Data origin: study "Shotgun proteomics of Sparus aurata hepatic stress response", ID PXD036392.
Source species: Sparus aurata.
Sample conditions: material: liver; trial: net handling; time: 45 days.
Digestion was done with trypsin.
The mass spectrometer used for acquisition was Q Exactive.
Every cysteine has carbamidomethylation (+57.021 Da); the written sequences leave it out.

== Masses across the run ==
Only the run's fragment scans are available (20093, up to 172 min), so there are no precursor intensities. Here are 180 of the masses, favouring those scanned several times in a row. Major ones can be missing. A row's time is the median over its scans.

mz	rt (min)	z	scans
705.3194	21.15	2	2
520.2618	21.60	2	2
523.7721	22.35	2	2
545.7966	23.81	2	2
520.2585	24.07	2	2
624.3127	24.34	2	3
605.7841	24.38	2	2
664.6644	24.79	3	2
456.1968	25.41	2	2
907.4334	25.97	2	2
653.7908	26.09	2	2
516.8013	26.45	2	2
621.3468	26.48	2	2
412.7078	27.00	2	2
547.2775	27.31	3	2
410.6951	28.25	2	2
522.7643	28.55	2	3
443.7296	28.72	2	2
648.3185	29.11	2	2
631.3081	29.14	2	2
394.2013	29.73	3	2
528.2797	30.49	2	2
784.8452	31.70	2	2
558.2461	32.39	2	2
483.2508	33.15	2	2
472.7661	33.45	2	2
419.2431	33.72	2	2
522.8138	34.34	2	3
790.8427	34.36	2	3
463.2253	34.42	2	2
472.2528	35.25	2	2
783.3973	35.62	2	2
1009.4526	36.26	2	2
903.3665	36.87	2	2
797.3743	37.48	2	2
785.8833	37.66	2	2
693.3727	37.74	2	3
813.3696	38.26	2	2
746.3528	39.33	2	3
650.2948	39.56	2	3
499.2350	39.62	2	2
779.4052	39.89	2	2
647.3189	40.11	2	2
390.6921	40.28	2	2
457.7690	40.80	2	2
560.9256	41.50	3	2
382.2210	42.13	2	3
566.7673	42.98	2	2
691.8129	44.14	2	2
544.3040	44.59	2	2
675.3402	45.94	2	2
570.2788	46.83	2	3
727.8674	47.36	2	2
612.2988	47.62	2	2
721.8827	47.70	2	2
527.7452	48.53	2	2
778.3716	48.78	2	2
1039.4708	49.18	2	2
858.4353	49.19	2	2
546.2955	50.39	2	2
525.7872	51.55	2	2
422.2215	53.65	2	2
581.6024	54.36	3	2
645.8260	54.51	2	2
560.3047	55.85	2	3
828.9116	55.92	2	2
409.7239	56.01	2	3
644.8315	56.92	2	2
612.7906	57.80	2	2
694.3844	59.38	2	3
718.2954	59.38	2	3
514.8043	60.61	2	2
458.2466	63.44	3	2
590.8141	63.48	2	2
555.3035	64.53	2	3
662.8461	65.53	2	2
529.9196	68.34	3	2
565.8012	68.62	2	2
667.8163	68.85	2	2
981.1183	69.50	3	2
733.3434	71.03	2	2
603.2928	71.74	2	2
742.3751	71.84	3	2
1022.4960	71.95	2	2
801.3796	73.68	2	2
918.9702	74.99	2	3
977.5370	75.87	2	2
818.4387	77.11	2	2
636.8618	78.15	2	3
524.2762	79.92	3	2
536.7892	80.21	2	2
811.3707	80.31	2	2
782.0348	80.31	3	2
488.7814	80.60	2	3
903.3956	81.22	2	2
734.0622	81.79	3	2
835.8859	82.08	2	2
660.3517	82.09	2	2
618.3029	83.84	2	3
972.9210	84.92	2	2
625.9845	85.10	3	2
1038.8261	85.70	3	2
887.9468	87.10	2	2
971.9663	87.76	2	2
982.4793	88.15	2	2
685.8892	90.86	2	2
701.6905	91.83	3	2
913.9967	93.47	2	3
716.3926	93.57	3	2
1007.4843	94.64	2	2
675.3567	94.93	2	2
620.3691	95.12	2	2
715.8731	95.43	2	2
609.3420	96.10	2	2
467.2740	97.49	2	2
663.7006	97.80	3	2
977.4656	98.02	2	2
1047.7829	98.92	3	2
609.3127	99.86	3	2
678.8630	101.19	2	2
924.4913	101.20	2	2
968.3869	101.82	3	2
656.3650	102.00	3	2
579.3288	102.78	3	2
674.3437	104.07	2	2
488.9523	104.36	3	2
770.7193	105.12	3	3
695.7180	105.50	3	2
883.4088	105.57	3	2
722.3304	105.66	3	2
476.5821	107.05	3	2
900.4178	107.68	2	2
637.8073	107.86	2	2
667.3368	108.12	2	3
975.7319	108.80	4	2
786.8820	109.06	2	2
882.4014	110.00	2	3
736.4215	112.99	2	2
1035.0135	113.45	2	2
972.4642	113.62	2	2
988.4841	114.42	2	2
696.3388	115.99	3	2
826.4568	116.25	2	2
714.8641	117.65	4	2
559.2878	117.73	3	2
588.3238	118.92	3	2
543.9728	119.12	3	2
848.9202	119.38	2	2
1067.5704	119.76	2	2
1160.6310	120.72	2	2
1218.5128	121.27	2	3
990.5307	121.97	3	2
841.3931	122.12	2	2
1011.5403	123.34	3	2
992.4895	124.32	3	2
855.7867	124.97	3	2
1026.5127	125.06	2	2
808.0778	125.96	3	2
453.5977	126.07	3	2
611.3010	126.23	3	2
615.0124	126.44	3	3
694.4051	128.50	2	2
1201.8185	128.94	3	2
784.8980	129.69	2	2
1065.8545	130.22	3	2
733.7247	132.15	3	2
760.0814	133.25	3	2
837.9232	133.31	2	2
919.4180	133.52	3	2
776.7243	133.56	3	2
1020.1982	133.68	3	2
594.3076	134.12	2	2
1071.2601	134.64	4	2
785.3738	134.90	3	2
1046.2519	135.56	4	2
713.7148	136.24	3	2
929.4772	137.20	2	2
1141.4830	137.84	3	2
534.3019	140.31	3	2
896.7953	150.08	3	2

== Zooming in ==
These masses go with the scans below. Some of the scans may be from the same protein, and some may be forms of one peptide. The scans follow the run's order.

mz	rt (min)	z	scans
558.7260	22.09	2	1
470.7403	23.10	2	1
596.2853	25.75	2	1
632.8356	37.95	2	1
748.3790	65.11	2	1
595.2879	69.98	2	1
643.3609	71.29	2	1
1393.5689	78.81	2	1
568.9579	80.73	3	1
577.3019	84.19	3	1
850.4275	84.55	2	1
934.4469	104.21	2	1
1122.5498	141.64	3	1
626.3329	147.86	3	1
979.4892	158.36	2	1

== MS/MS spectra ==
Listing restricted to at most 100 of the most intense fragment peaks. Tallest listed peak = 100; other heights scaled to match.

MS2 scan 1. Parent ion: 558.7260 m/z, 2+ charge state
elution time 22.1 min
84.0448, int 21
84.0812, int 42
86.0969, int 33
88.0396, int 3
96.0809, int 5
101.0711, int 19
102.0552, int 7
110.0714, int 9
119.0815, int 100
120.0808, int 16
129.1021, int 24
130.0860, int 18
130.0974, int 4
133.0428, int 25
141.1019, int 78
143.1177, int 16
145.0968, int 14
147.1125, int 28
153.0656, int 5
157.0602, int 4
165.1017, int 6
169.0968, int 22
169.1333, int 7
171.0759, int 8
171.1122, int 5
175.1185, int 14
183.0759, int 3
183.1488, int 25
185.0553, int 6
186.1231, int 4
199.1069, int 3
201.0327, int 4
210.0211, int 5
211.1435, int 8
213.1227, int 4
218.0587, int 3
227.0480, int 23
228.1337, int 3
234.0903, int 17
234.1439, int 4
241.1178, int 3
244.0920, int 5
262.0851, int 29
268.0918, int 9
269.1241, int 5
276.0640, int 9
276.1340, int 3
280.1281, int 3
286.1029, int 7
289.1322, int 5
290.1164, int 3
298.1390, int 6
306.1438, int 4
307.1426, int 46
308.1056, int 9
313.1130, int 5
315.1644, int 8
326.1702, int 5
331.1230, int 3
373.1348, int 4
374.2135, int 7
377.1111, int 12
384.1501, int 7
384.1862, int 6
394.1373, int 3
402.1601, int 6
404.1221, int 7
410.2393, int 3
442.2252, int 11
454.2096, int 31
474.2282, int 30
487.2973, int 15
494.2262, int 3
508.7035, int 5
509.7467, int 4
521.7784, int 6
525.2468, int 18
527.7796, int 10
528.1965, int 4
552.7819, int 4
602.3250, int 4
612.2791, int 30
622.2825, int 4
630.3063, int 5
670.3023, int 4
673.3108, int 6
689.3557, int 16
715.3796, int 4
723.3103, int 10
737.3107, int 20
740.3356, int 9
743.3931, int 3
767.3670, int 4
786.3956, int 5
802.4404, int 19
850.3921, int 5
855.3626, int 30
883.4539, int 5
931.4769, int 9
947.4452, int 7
Ranking:
- TCDQSAFCK [99%]
Source protein: Neutral alpha-glucosidase AB (GANAB, A0A671WPC5)
Peaks accounted for:
  307.1426 y2+
  84.0812 immonium K-NH3
  454.2096 y3+
  612.2791 y5+
  855.3626 y7+
  262.0851 b2+
  147.1125 y1+
  133.0428 immonium C(cam)
  129.1021 y1-H2O+
  84.0448 immonium Q-NH3
  101.0711 immonium Q
  130.0860 y1-NH3+
  525.2468 y4+
  234.0903 a2+
  120.0808 immonium F
  377.1111 b3+
  723.3103 y6-NH3+
  740.3356 y6+
  404.1221 internal CDQ
  402.1601 internal DQSA
  289.1322 y2-H2O+
  313.1130 internal DQS-H2O
  306.1438 internal SAF
  331.1230 internal DQS
  88.0396 immonium D
  290.1164 y2-NH3+

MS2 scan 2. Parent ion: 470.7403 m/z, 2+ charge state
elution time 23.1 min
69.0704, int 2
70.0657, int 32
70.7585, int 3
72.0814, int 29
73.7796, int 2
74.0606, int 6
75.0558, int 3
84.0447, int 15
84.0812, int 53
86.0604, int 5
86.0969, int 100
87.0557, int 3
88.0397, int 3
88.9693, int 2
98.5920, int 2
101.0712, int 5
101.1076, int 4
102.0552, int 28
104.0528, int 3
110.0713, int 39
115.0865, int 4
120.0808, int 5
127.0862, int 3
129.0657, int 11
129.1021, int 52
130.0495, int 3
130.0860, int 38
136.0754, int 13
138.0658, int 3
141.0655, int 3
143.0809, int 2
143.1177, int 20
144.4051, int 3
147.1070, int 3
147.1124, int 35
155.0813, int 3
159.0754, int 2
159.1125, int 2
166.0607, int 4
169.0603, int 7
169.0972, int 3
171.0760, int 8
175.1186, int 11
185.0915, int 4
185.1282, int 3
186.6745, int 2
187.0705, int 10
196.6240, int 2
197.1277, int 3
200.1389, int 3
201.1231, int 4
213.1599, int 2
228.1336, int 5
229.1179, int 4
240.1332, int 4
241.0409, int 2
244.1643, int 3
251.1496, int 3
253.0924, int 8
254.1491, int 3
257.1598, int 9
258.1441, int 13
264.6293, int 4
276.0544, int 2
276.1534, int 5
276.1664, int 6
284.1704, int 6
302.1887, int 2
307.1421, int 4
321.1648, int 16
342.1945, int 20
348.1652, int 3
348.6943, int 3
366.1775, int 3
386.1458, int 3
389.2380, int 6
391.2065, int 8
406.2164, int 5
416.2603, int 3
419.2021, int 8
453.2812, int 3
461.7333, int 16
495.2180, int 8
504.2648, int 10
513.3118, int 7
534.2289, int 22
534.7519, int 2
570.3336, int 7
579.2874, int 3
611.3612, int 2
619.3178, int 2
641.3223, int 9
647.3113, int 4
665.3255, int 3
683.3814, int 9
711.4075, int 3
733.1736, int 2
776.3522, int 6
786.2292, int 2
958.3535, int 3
Ranking:
- EGIHDLEK [95%]
Source protein: Proteasome subunit beta (PSMB2, A0A671UXK8)
Peaks accounted for:
  86.0969 immonium L/I
  84.0812 immonium K-NH3
  129.1021 y1-H2O+
  110.0713 immonium H
  130.0860 y1-NH3+
  147.1124 y1+
  102.0552 a1+
  534.2289 b5-H2O+
  321.1648 y5++
  461.7333 precursor-H2O++
  84.0447 immonium E-H2O
  258.1441 y2-H2O+
  504.2648 y4+
  187.0705 b2+
  641.3223 y5+
  253.0924 internal HD
  419.2021 b4-H2O+
  495.2180 internal HDLE
  169.0603 b2-H2O+
  389.2380 y3+
  776.3522 b7-H2O+
  406.2164 y7++
  276.1534 y2+
  229.1179 internal DL
  647.3113 b6-H2O+
  201.1231 internal DL-CO
  101.1076 immonium K
  88.0397 immonium D
  251.1496 internal IH
  366.1775 internal IHD
  665.3255 b6+
  159.0754 a2+

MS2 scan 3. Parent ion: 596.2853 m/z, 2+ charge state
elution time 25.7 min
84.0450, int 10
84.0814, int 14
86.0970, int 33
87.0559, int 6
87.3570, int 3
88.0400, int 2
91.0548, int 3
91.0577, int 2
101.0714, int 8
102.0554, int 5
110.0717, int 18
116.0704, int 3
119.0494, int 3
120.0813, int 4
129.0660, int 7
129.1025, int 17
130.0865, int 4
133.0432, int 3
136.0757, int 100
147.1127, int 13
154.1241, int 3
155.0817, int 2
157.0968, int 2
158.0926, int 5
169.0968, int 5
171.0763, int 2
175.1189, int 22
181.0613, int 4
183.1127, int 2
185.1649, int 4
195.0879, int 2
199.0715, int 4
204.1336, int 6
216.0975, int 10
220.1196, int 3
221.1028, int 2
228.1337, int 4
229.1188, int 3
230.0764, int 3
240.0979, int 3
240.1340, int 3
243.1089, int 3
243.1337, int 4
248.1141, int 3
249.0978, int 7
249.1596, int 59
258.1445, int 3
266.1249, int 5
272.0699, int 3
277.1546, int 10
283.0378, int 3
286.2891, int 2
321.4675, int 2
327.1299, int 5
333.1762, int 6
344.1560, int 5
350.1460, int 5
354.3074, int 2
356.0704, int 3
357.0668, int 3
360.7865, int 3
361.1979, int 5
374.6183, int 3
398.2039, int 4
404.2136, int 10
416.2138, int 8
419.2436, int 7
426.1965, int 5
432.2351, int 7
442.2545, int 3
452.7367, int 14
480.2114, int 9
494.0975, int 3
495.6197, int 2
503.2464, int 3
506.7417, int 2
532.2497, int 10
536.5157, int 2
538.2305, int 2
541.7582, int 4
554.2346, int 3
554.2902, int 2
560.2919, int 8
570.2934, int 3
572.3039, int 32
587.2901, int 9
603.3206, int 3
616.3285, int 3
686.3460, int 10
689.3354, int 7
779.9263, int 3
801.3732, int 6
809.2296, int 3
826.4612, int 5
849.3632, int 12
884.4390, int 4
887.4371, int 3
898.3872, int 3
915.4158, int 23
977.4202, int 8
Ranking:
- YLNDNPAAGEK [99%]
Source protein: Lanosterol 14-alpha demethylase (CYP51A1, A0A671VX77)
Peaks accounted for:
  136.0757 immonium Y
  249.1596 a2+
  86.0970 immonium L/I
  572.3039 y6+
  915.4158 y9+
  129.1025 y1-H2O+
  84.0814 immonium K-NH3
  147.1127 y1+
  277.1546 b2+
  404.2136 y4+
  686.3460 y7+
  84.0450 immonium E-H2O
  101.0714 internal AG-CO
  129.0660 internal AG
  87.0559 immonium N
  333.1762 y3+
  801.3732 y8+
  169.0968 internal PA
  102.0554 immonium E
  426.1965 internal PAAGE
  327.1299 internal DNP
  228.1337 internal LN
  130.0865 y1-NH3+
  898.3872 y9-NH3+
  240.1340 internal PAA
  230.0764 internal ND
  258.1445 y2-H2O+
  554.2902 y6-H2O+
  88.0400 immonium D
Likely co-fragmented peptide: TNQCEQAWR (2+), giving y1+ 175.1189, b2+ 216.0975, b3+ 344.1560, y2+ 361.1979, y3+ 432.2351, y4+ 560.2919, y5+ 689.3354, y6+ 849.3632, y7+ 977.4202

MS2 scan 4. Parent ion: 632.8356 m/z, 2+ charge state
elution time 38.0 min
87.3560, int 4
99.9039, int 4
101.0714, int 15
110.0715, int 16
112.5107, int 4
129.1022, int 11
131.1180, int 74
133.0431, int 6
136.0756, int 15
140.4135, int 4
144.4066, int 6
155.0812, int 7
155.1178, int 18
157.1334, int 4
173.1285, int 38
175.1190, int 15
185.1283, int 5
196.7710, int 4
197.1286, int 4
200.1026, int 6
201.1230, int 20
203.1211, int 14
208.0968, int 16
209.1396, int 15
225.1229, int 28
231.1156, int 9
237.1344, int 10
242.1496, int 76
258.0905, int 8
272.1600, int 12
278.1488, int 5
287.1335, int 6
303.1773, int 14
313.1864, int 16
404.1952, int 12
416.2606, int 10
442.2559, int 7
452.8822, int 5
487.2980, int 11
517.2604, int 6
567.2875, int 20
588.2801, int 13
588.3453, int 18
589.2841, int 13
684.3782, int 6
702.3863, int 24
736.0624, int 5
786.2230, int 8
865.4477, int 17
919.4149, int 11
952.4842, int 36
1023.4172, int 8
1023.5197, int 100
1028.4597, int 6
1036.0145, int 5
Ranking:
- LQASYNTAIQR [99%]
Source protein: C-type lectin domain family 4 member M-like (LOC115566269, A0A671U7I0)
Peaks accounted for:
  1023.5197 y9+
  242.1496 b2+
  952.4842 y8+
  225.1229 b2-NH3+
  702.3863 y6+
  567.2875 y10-H2O++
  588.3453 y5+
  865.4477 y7+
  313.1864 b3+
  136.0756 immonium Y
  175.1190 y1+
  101.0714 immonium Q
  303.1773 y2+
  487.2980 y4+
  416.2606 y3+
  684.3782 y6-H2O+
  287.1335 internal QAS
  200.1026 internal QA
  185.1283 internal AI
  157.1334 internal AI-CO

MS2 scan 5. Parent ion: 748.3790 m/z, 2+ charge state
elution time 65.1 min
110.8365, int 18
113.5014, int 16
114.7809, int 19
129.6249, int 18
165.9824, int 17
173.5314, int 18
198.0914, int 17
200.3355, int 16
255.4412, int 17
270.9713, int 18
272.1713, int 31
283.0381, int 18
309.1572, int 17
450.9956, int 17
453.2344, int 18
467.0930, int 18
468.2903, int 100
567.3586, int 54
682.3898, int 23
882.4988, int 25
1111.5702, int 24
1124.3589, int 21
Ranking:
- VGGGGGGGDSLDVPVPR [90%]
Source protein: Far upstream element (FUSE) binding protein 1 (FUBP1, A0A671VBB2)
Peaks accounted for:
  468.2903 y4+
  567.3586 y5+
  272.1713 y2+
  882.4988 y8+
  1111.5702 y11+
  682.3898 y6+

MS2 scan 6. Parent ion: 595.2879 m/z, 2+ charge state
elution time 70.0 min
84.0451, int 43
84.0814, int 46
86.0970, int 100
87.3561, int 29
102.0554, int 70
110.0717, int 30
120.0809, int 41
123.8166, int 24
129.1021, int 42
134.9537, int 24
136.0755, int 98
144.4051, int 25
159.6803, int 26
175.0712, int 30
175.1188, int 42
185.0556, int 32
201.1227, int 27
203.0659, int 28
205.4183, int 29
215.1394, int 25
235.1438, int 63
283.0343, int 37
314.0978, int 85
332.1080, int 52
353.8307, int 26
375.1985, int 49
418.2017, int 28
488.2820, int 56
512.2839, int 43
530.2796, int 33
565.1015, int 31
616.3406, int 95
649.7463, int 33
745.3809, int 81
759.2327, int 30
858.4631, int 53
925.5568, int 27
Ranking:
- DSELEQLAER [99%]
Source protein: non-specific serine/threonine protein kinase (TP53RK, A0A671YH52)
Peaks accounted for:
  86.0970 immonium L/I
  616.3406 y5+
  314.0978 b3-H2O+
  745.3809 y6+
  102.0554 immonium E
  488.2820 y4+
  858.4631 y7+
  332.1080 b3+
  375.1985 y3+
  84.0451 immonium E-H2O
  175.1188 y1+
  185.0556 b2-H2O+
  175.0712 a2+
  203.0659 b2+

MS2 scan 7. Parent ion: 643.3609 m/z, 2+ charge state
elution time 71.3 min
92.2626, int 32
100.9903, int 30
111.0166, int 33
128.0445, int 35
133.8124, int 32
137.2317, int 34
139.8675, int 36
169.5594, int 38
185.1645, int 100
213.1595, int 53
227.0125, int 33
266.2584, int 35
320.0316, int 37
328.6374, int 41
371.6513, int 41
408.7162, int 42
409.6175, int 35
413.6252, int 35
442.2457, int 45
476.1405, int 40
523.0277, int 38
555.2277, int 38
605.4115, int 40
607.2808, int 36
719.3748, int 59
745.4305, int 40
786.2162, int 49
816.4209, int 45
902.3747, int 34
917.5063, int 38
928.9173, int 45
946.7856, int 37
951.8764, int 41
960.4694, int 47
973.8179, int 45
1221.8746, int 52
Ranking:
- VIISGPPEAQFK [90%]
Source protein: Insulin-like growth factor 2 mRNA binding protein 3 (IGF2BP3, A0A671XXG4)
Peaks accounted for:
  185.1645 a2+
  719.3748 y6+
  213.1595 b2+
  960.4694 y9+
  816.4209 y7+
  408.7162 y7++

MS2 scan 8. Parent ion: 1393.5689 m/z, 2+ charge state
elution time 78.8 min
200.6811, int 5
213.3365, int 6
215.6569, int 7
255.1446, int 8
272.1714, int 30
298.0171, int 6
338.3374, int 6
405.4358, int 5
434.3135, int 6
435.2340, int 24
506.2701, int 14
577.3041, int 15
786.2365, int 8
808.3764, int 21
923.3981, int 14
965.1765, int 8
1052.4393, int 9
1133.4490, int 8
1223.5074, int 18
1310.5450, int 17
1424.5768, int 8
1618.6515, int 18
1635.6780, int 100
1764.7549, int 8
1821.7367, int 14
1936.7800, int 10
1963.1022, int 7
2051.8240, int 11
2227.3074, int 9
Ranking:
- LSEGYWNDGEPNNSGNEDCAAAYPR [99%]
Source protein: C-type lectin domain family 4 member M-like (LOC115566269, A0A671U7I0)
Peaks accounted for:
  1635.6780 y15+
  272.1714 y2+
  435.2340 y3+
  808.3764 y7+
  1618.6515 y15-NH3+
  1223.5074 y11+
  1310.5450 y12+
  577.3041 y5+
  1821.7367 y17+
  923.3981 y8+
  506.2701 y4+
  1936.7800 y18+
  1052.4393 y9+
  1424.5768 y13+
  255.1446 y2-NH3+
  1133.4490 b10-H2O+

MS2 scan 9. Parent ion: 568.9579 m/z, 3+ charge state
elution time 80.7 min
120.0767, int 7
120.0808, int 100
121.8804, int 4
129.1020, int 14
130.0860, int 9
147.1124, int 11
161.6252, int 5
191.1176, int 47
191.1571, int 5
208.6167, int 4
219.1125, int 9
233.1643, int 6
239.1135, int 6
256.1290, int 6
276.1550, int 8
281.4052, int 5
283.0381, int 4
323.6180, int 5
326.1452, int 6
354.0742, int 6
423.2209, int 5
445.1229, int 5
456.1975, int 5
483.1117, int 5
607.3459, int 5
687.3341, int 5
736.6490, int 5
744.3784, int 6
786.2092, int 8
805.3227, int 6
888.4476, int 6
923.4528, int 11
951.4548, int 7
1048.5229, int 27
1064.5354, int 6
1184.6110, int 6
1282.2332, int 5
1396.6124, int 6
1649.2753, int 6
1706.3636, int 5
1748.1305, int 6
Ranking:
- AFLSTHPNTEALFEK [99%]
Source protein: non-specific serine/threonine protein kinase (TP53RK, A0A671YH52)
Peaks accounted for:
  120.0808 immonium F
  191.1176 a2+
  1048.5229 y9+
  129.1020 y1-H2O+
  147.1124 y1+
  130.0860 y1-NH3+
  219.1125 b2+
  276.1550 y2+
  951.4548 b9-H2O+
  326.1452 internal STH
  239.1135 internal TH
  423.2209 y3+
  607.3459 y5+
  687.3341 y12++

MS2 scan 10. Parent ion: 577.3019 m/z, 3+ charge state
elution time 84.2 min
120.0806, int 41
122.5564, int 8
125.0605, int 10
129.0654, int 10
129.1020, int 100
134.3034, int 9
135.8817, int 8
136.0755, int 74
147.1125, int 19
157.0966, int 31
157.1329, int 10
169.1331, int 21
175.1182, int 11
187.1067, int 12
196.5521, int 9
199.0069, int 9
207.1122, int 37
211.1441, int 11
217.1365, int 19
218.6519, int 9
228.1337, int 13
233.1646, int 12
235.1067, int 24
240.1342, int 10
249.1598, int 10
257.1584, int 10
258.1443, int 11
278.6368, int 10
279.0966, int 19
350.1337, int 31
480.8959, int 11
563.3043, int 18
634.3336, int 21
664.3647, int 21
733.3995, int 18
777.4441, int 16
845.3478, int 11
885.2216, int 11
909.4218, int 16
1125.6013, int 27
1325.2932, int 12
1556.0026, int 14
Ranking:
- GVAYDVPNHIFLEQK [90%]
Source protein: Lanosterol 14-alpha demethylase (CYP51A1, A0A671VX77)
Peaks accounted for:
  129.1020 a2+
  136.0755 immonium Y
  120.0806 immonium F
  207.1122 internal AY-CO
  157.0966 b2+
  350.1337 internal AYD
  1125.6013 y9+
  235.1067 internal AY
  664.3647 y5+
  279.0966 internal YD
  147.1125 y1+
  563.3043 y9++
  777.4441 y6+
  228.1337 b3+
  258.1443 y2-NH3+
  257.1584 y2-H2O+

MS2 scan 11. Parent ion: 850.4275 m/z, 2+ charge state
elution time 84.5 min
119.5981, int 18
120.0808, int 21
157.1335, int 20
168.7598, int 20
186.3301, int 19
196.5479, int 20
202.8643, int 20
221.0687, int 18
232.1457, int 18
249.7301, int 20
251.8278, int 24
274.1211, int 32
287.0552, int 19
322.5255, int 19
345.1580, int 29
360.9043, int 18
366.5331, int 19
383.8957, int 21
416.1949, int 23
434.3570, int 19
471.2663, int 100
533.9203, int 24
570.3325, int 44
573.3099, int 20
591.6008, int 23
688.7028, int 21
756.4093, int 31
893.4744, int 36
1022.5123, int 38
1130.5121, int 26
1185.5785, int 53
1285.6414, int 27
Ranking:
- ALCAVYEHWVPQAR [90%]
Source protein: UDP-glucose 6-dehydrogenase (UGDH, A0A671TG73)
Peaks accounted for:
  471.2663 y4+
  1185.5785 y9+
  570.3325 y5+
  1022.5123 y8+
  893.4744 y7+
  274.1211 internal LC
  756.4093 y6+
  345.1580 b3+
  1130.5121 b9+
  416.1949 b4+
  157.1335 a2+

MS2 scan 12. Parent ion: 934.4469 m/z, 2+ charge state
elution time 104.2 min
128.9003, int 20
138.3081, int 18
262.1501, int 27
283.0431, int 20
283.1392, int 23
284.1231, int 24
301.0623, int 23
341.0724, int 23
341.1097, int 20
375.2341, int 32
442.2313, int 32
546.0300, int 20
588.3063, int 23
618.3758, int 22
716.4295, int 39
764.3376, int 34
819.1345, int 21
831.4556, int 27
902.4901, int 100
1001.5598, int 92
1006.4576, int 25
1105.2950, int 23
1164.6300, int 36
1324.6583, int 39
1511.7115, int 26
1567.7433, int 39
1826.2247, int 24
Ranking:
- NSVGADCYVADELVLSR [99%]
Source protein: Zgc:152830 (zgc:152830, A0A671U9K6)
Peaks accounted for:
  902.4901 y8+
  1001.5598 y9+
  1324.6583 y11+
  716.4295 y6+
  1567.7433 y14+
  1164.6300 y10+
  375.2341 y3+
  831.4556 y7+
  262.1501 y2+
  284.1231 b3-NH3+
  283.1392 b3-H2O+

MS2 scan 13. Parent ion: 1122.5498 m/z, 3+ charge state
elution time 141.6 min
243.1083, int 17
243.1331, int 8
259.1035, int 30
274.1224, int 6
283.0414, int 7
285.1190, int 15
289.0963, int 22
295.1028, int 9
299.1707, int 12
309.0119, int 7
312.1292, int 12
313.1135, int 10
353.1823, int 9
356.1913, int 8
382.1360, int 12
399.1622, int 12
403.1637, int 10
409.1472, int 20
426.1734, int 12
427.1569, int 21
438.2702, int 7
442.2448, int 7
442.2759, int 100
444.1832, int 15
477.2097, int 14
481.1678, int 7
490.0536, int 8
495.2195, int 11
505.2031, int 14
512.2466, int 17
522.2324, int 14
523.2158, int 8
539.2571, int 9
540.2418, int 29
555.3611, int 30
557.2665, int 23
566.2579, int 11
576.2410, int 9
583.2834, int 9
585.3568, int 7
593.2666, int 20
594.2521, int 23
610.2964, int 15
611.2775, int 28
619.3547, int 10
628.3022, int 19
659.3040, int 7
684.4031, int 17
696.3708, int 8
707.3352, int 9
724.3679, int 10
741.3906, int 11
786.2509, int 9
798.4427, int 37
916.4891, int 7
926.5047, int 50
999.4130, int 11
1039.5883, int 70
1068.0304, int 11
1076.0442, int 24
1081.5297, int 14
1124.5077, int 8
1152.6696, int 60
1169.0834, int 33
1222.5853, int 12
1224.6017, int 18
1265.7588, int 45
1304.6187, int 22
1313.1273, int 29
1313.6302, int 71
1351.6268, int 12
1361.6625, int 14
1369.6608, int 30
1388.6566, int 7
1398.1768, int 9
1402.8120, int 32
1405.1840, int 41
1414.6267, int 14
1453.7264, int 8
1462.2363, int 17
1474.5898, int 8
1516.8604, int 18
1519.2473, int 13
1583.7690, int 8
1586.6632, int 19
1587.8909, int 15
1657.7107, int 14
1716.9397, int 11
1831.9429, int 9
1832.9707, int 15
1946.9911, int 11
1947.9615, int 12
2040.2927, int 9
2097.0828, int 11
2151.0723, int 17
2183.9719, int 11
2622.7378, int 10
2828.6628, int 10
Ranking:
- SNGANLAICQWGFDDEANHLLLQNELPAVR [99%]
Source protein: T-complex protein 1 subunit epsilon (CCT5, A0A671XH78)
Peaks accounted for:
  442.2759 y4+
  1313.6302 y22++ M+1
  1039.5883 y9+
  1152.6696 y10+
  926.5047 y8+
  1265.7588 y11+
  1405.1840 y24++
  798.4427 y7+
  1169.0834 y20++
  1402.8120 y12+
  1369.6608 y23++
  259.1035 b3+
  555.3611 y5+
  540.2418 b6-NH3+
  1313.1273 y22++
  611.2775 b7-NH3+
  1076.0442 y19++
  557.2665 b6+
  1304.6187 y22-NH3++
  289.0963 internal CQ
  427.1569 b5-NH3+
  628.3022 b7+
  1224.6017 y21-NH3++
  1516.8604 y13+
  243.1083 internal QN
  684.4031 y6+
  2151.0723 y19+
  1587.8909 y14+
  610.2964 b7-H2O+
  444.1832 b5+
  312.1292 b4-H2O+
  299.1707 internal ANL
  426.1734 b5-H2O+
  741.3906 b8+
  1716.9397 y15+
  1946.9911 y17+
  724.3679 b8-NH3+
  313.1135 b4-NH3+
  539.2571 b6-H2O+
  1831.9429 y16+
  356.1913 internal LQN
  243.1331 internal EL
  916.4891 y16++
  274.1224 internal IC

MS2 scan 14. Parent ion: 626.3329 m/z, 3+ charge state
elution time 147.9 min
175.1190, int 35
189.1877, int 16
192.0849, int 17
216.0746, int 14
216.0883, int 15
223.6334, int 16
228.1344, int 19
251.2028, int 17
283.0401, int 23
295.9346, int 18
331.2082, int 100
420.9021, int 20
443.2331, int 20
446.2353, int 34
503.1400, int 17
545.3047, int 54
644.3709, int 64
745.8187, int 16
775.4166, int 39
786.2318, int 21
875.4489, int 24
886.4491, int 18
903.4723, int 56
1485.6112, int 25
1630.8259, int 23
Ranking:
- LGFSEVELVQMVVDGVR [99%]
Source protein: creatine kinase (CKB, A0A671XBG1)
Peaks accounted for:
  331.2082 y3+
  644.3709 y6+
  903.4723 y8+
  545.3047 y5+
  775.4166 y7+
  175.1190 y1+
  446.2353 y4+
  875.4489 b8+
  443.2331 y8-H2O++
  228.1344 internal VQ
  886.4491 y8-NH3+

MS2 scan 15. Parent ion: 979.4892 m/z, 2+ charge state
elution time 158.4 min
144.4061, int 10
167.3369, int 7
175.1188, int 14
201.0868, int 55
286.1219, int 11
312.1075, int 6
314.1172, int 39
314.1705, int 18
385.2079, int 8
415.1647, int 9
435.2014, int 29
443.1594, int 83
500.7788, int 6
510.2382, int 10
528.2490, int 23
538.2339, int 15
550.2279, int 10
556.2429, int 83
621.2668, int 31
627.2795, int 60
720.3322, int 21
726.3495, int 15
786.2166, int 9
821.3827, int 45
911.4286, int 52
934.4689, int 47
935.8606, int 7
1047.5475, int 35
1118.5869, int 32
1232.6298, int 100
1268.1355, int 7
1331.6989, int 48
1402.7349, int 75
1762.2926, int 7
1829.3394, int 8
Ranking:
- (-17.03)-QMAEIAVNAILTVADMER [99%]
Source protein: T-complex protein 1 subunit epsilon (CCT5, A0A671XH78)
Peaks accounted for:
  1232.6298 y11+
  443.1594 b4+
  556.2429 b5+
  1402.7349 y13+
  627.2795 b6+
  201.0868 internal AE
  911.4286 b9+
  1331.6989 y12+
  934.4689 y8+
  821.3827 y7+
  314.1172 b3+
  1047.5475 y9+
  1118.5869 y10+
  621.2668 y5+
  435.2014 y3+
  528.2490 a5+
  720.3322 y6+
  314.1705 internal AEI
  538.2339 b5-H2O+
  726.3495 b7+
  175.1188 y1+
  286.1219 a3+
  550.2279 y4+
  415.1647 a4+
  385.2079 internal AEIA

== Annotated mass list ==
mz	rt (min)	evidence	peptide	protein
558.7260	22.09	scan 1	TCDQSAFCK	GANAB
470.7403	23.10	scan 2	EGIHDLEK	PSMB2
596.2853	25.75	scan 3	YLNDNPAAGEK	CYP51A1
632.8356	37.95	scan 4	LQASYNTAIQR	C-type lectin domain family 4 member M-like (A0A671U7I0)
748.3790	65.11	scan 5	VGGGGGGGDSLDVPVPR	FUBP1
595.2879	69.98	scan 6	DSELEQLAER	TP53RK
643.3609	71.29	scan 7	VIISGPPEAQFK	IGF2BP3
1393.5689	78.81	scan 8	LSEGYWNDGEPNNSGNEDCAAAYPR	C-type lectin domain family 4 member M-like (A0A671U7I0)
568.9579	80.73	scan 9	AFLSTHPNTEALFEK	TP53RK
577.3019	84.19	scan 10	GVAYDVPNHIFLEQK	CYP51A1
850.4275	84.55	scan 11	ALCAVYEHWVPQAR	UGDH
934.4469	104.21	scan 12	NSVGADCYVADELVLSR	Zgc:152830 (A0A671U9K6)
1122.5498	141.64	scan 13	SNGANLAICQWGFDDEANHLLLQNELPAVR	CCT5
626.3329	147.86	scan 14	LGFSEVELVQMVVDGVR	CKB
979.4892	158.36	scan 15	(-17.03)-QMAEIAVNAILTVADMER	CCT5

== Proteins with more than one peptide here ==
- Scans 3 and 10: 2 peptides of Lanosterol 14-alpha demethylase (CYP51A1, A0A671VX77). These scans cover residues 139-153 and 423-433 of its 500 residues.
- Scans 4 and 8: 2 peptides of C-type lectin domain family 4 member M-like (LOC115566269, A0A671U7I0). These scans cover residues 99-109 and 260-284 of its 312 residues.
- Scans 6 and 9: 2 peptides of non-specific serine/threonine protein kinase (TP53RK, A0A671YH52). These scans cover residues 117-126 and 189-203 of its 236 residues.
- Scans 13 and 15: 2 peptides of T-complex protein 1 subunit epsilon (CCT5, A0A671XH78). These scans cover residues 184-201 and 294-323 of its 541 residues.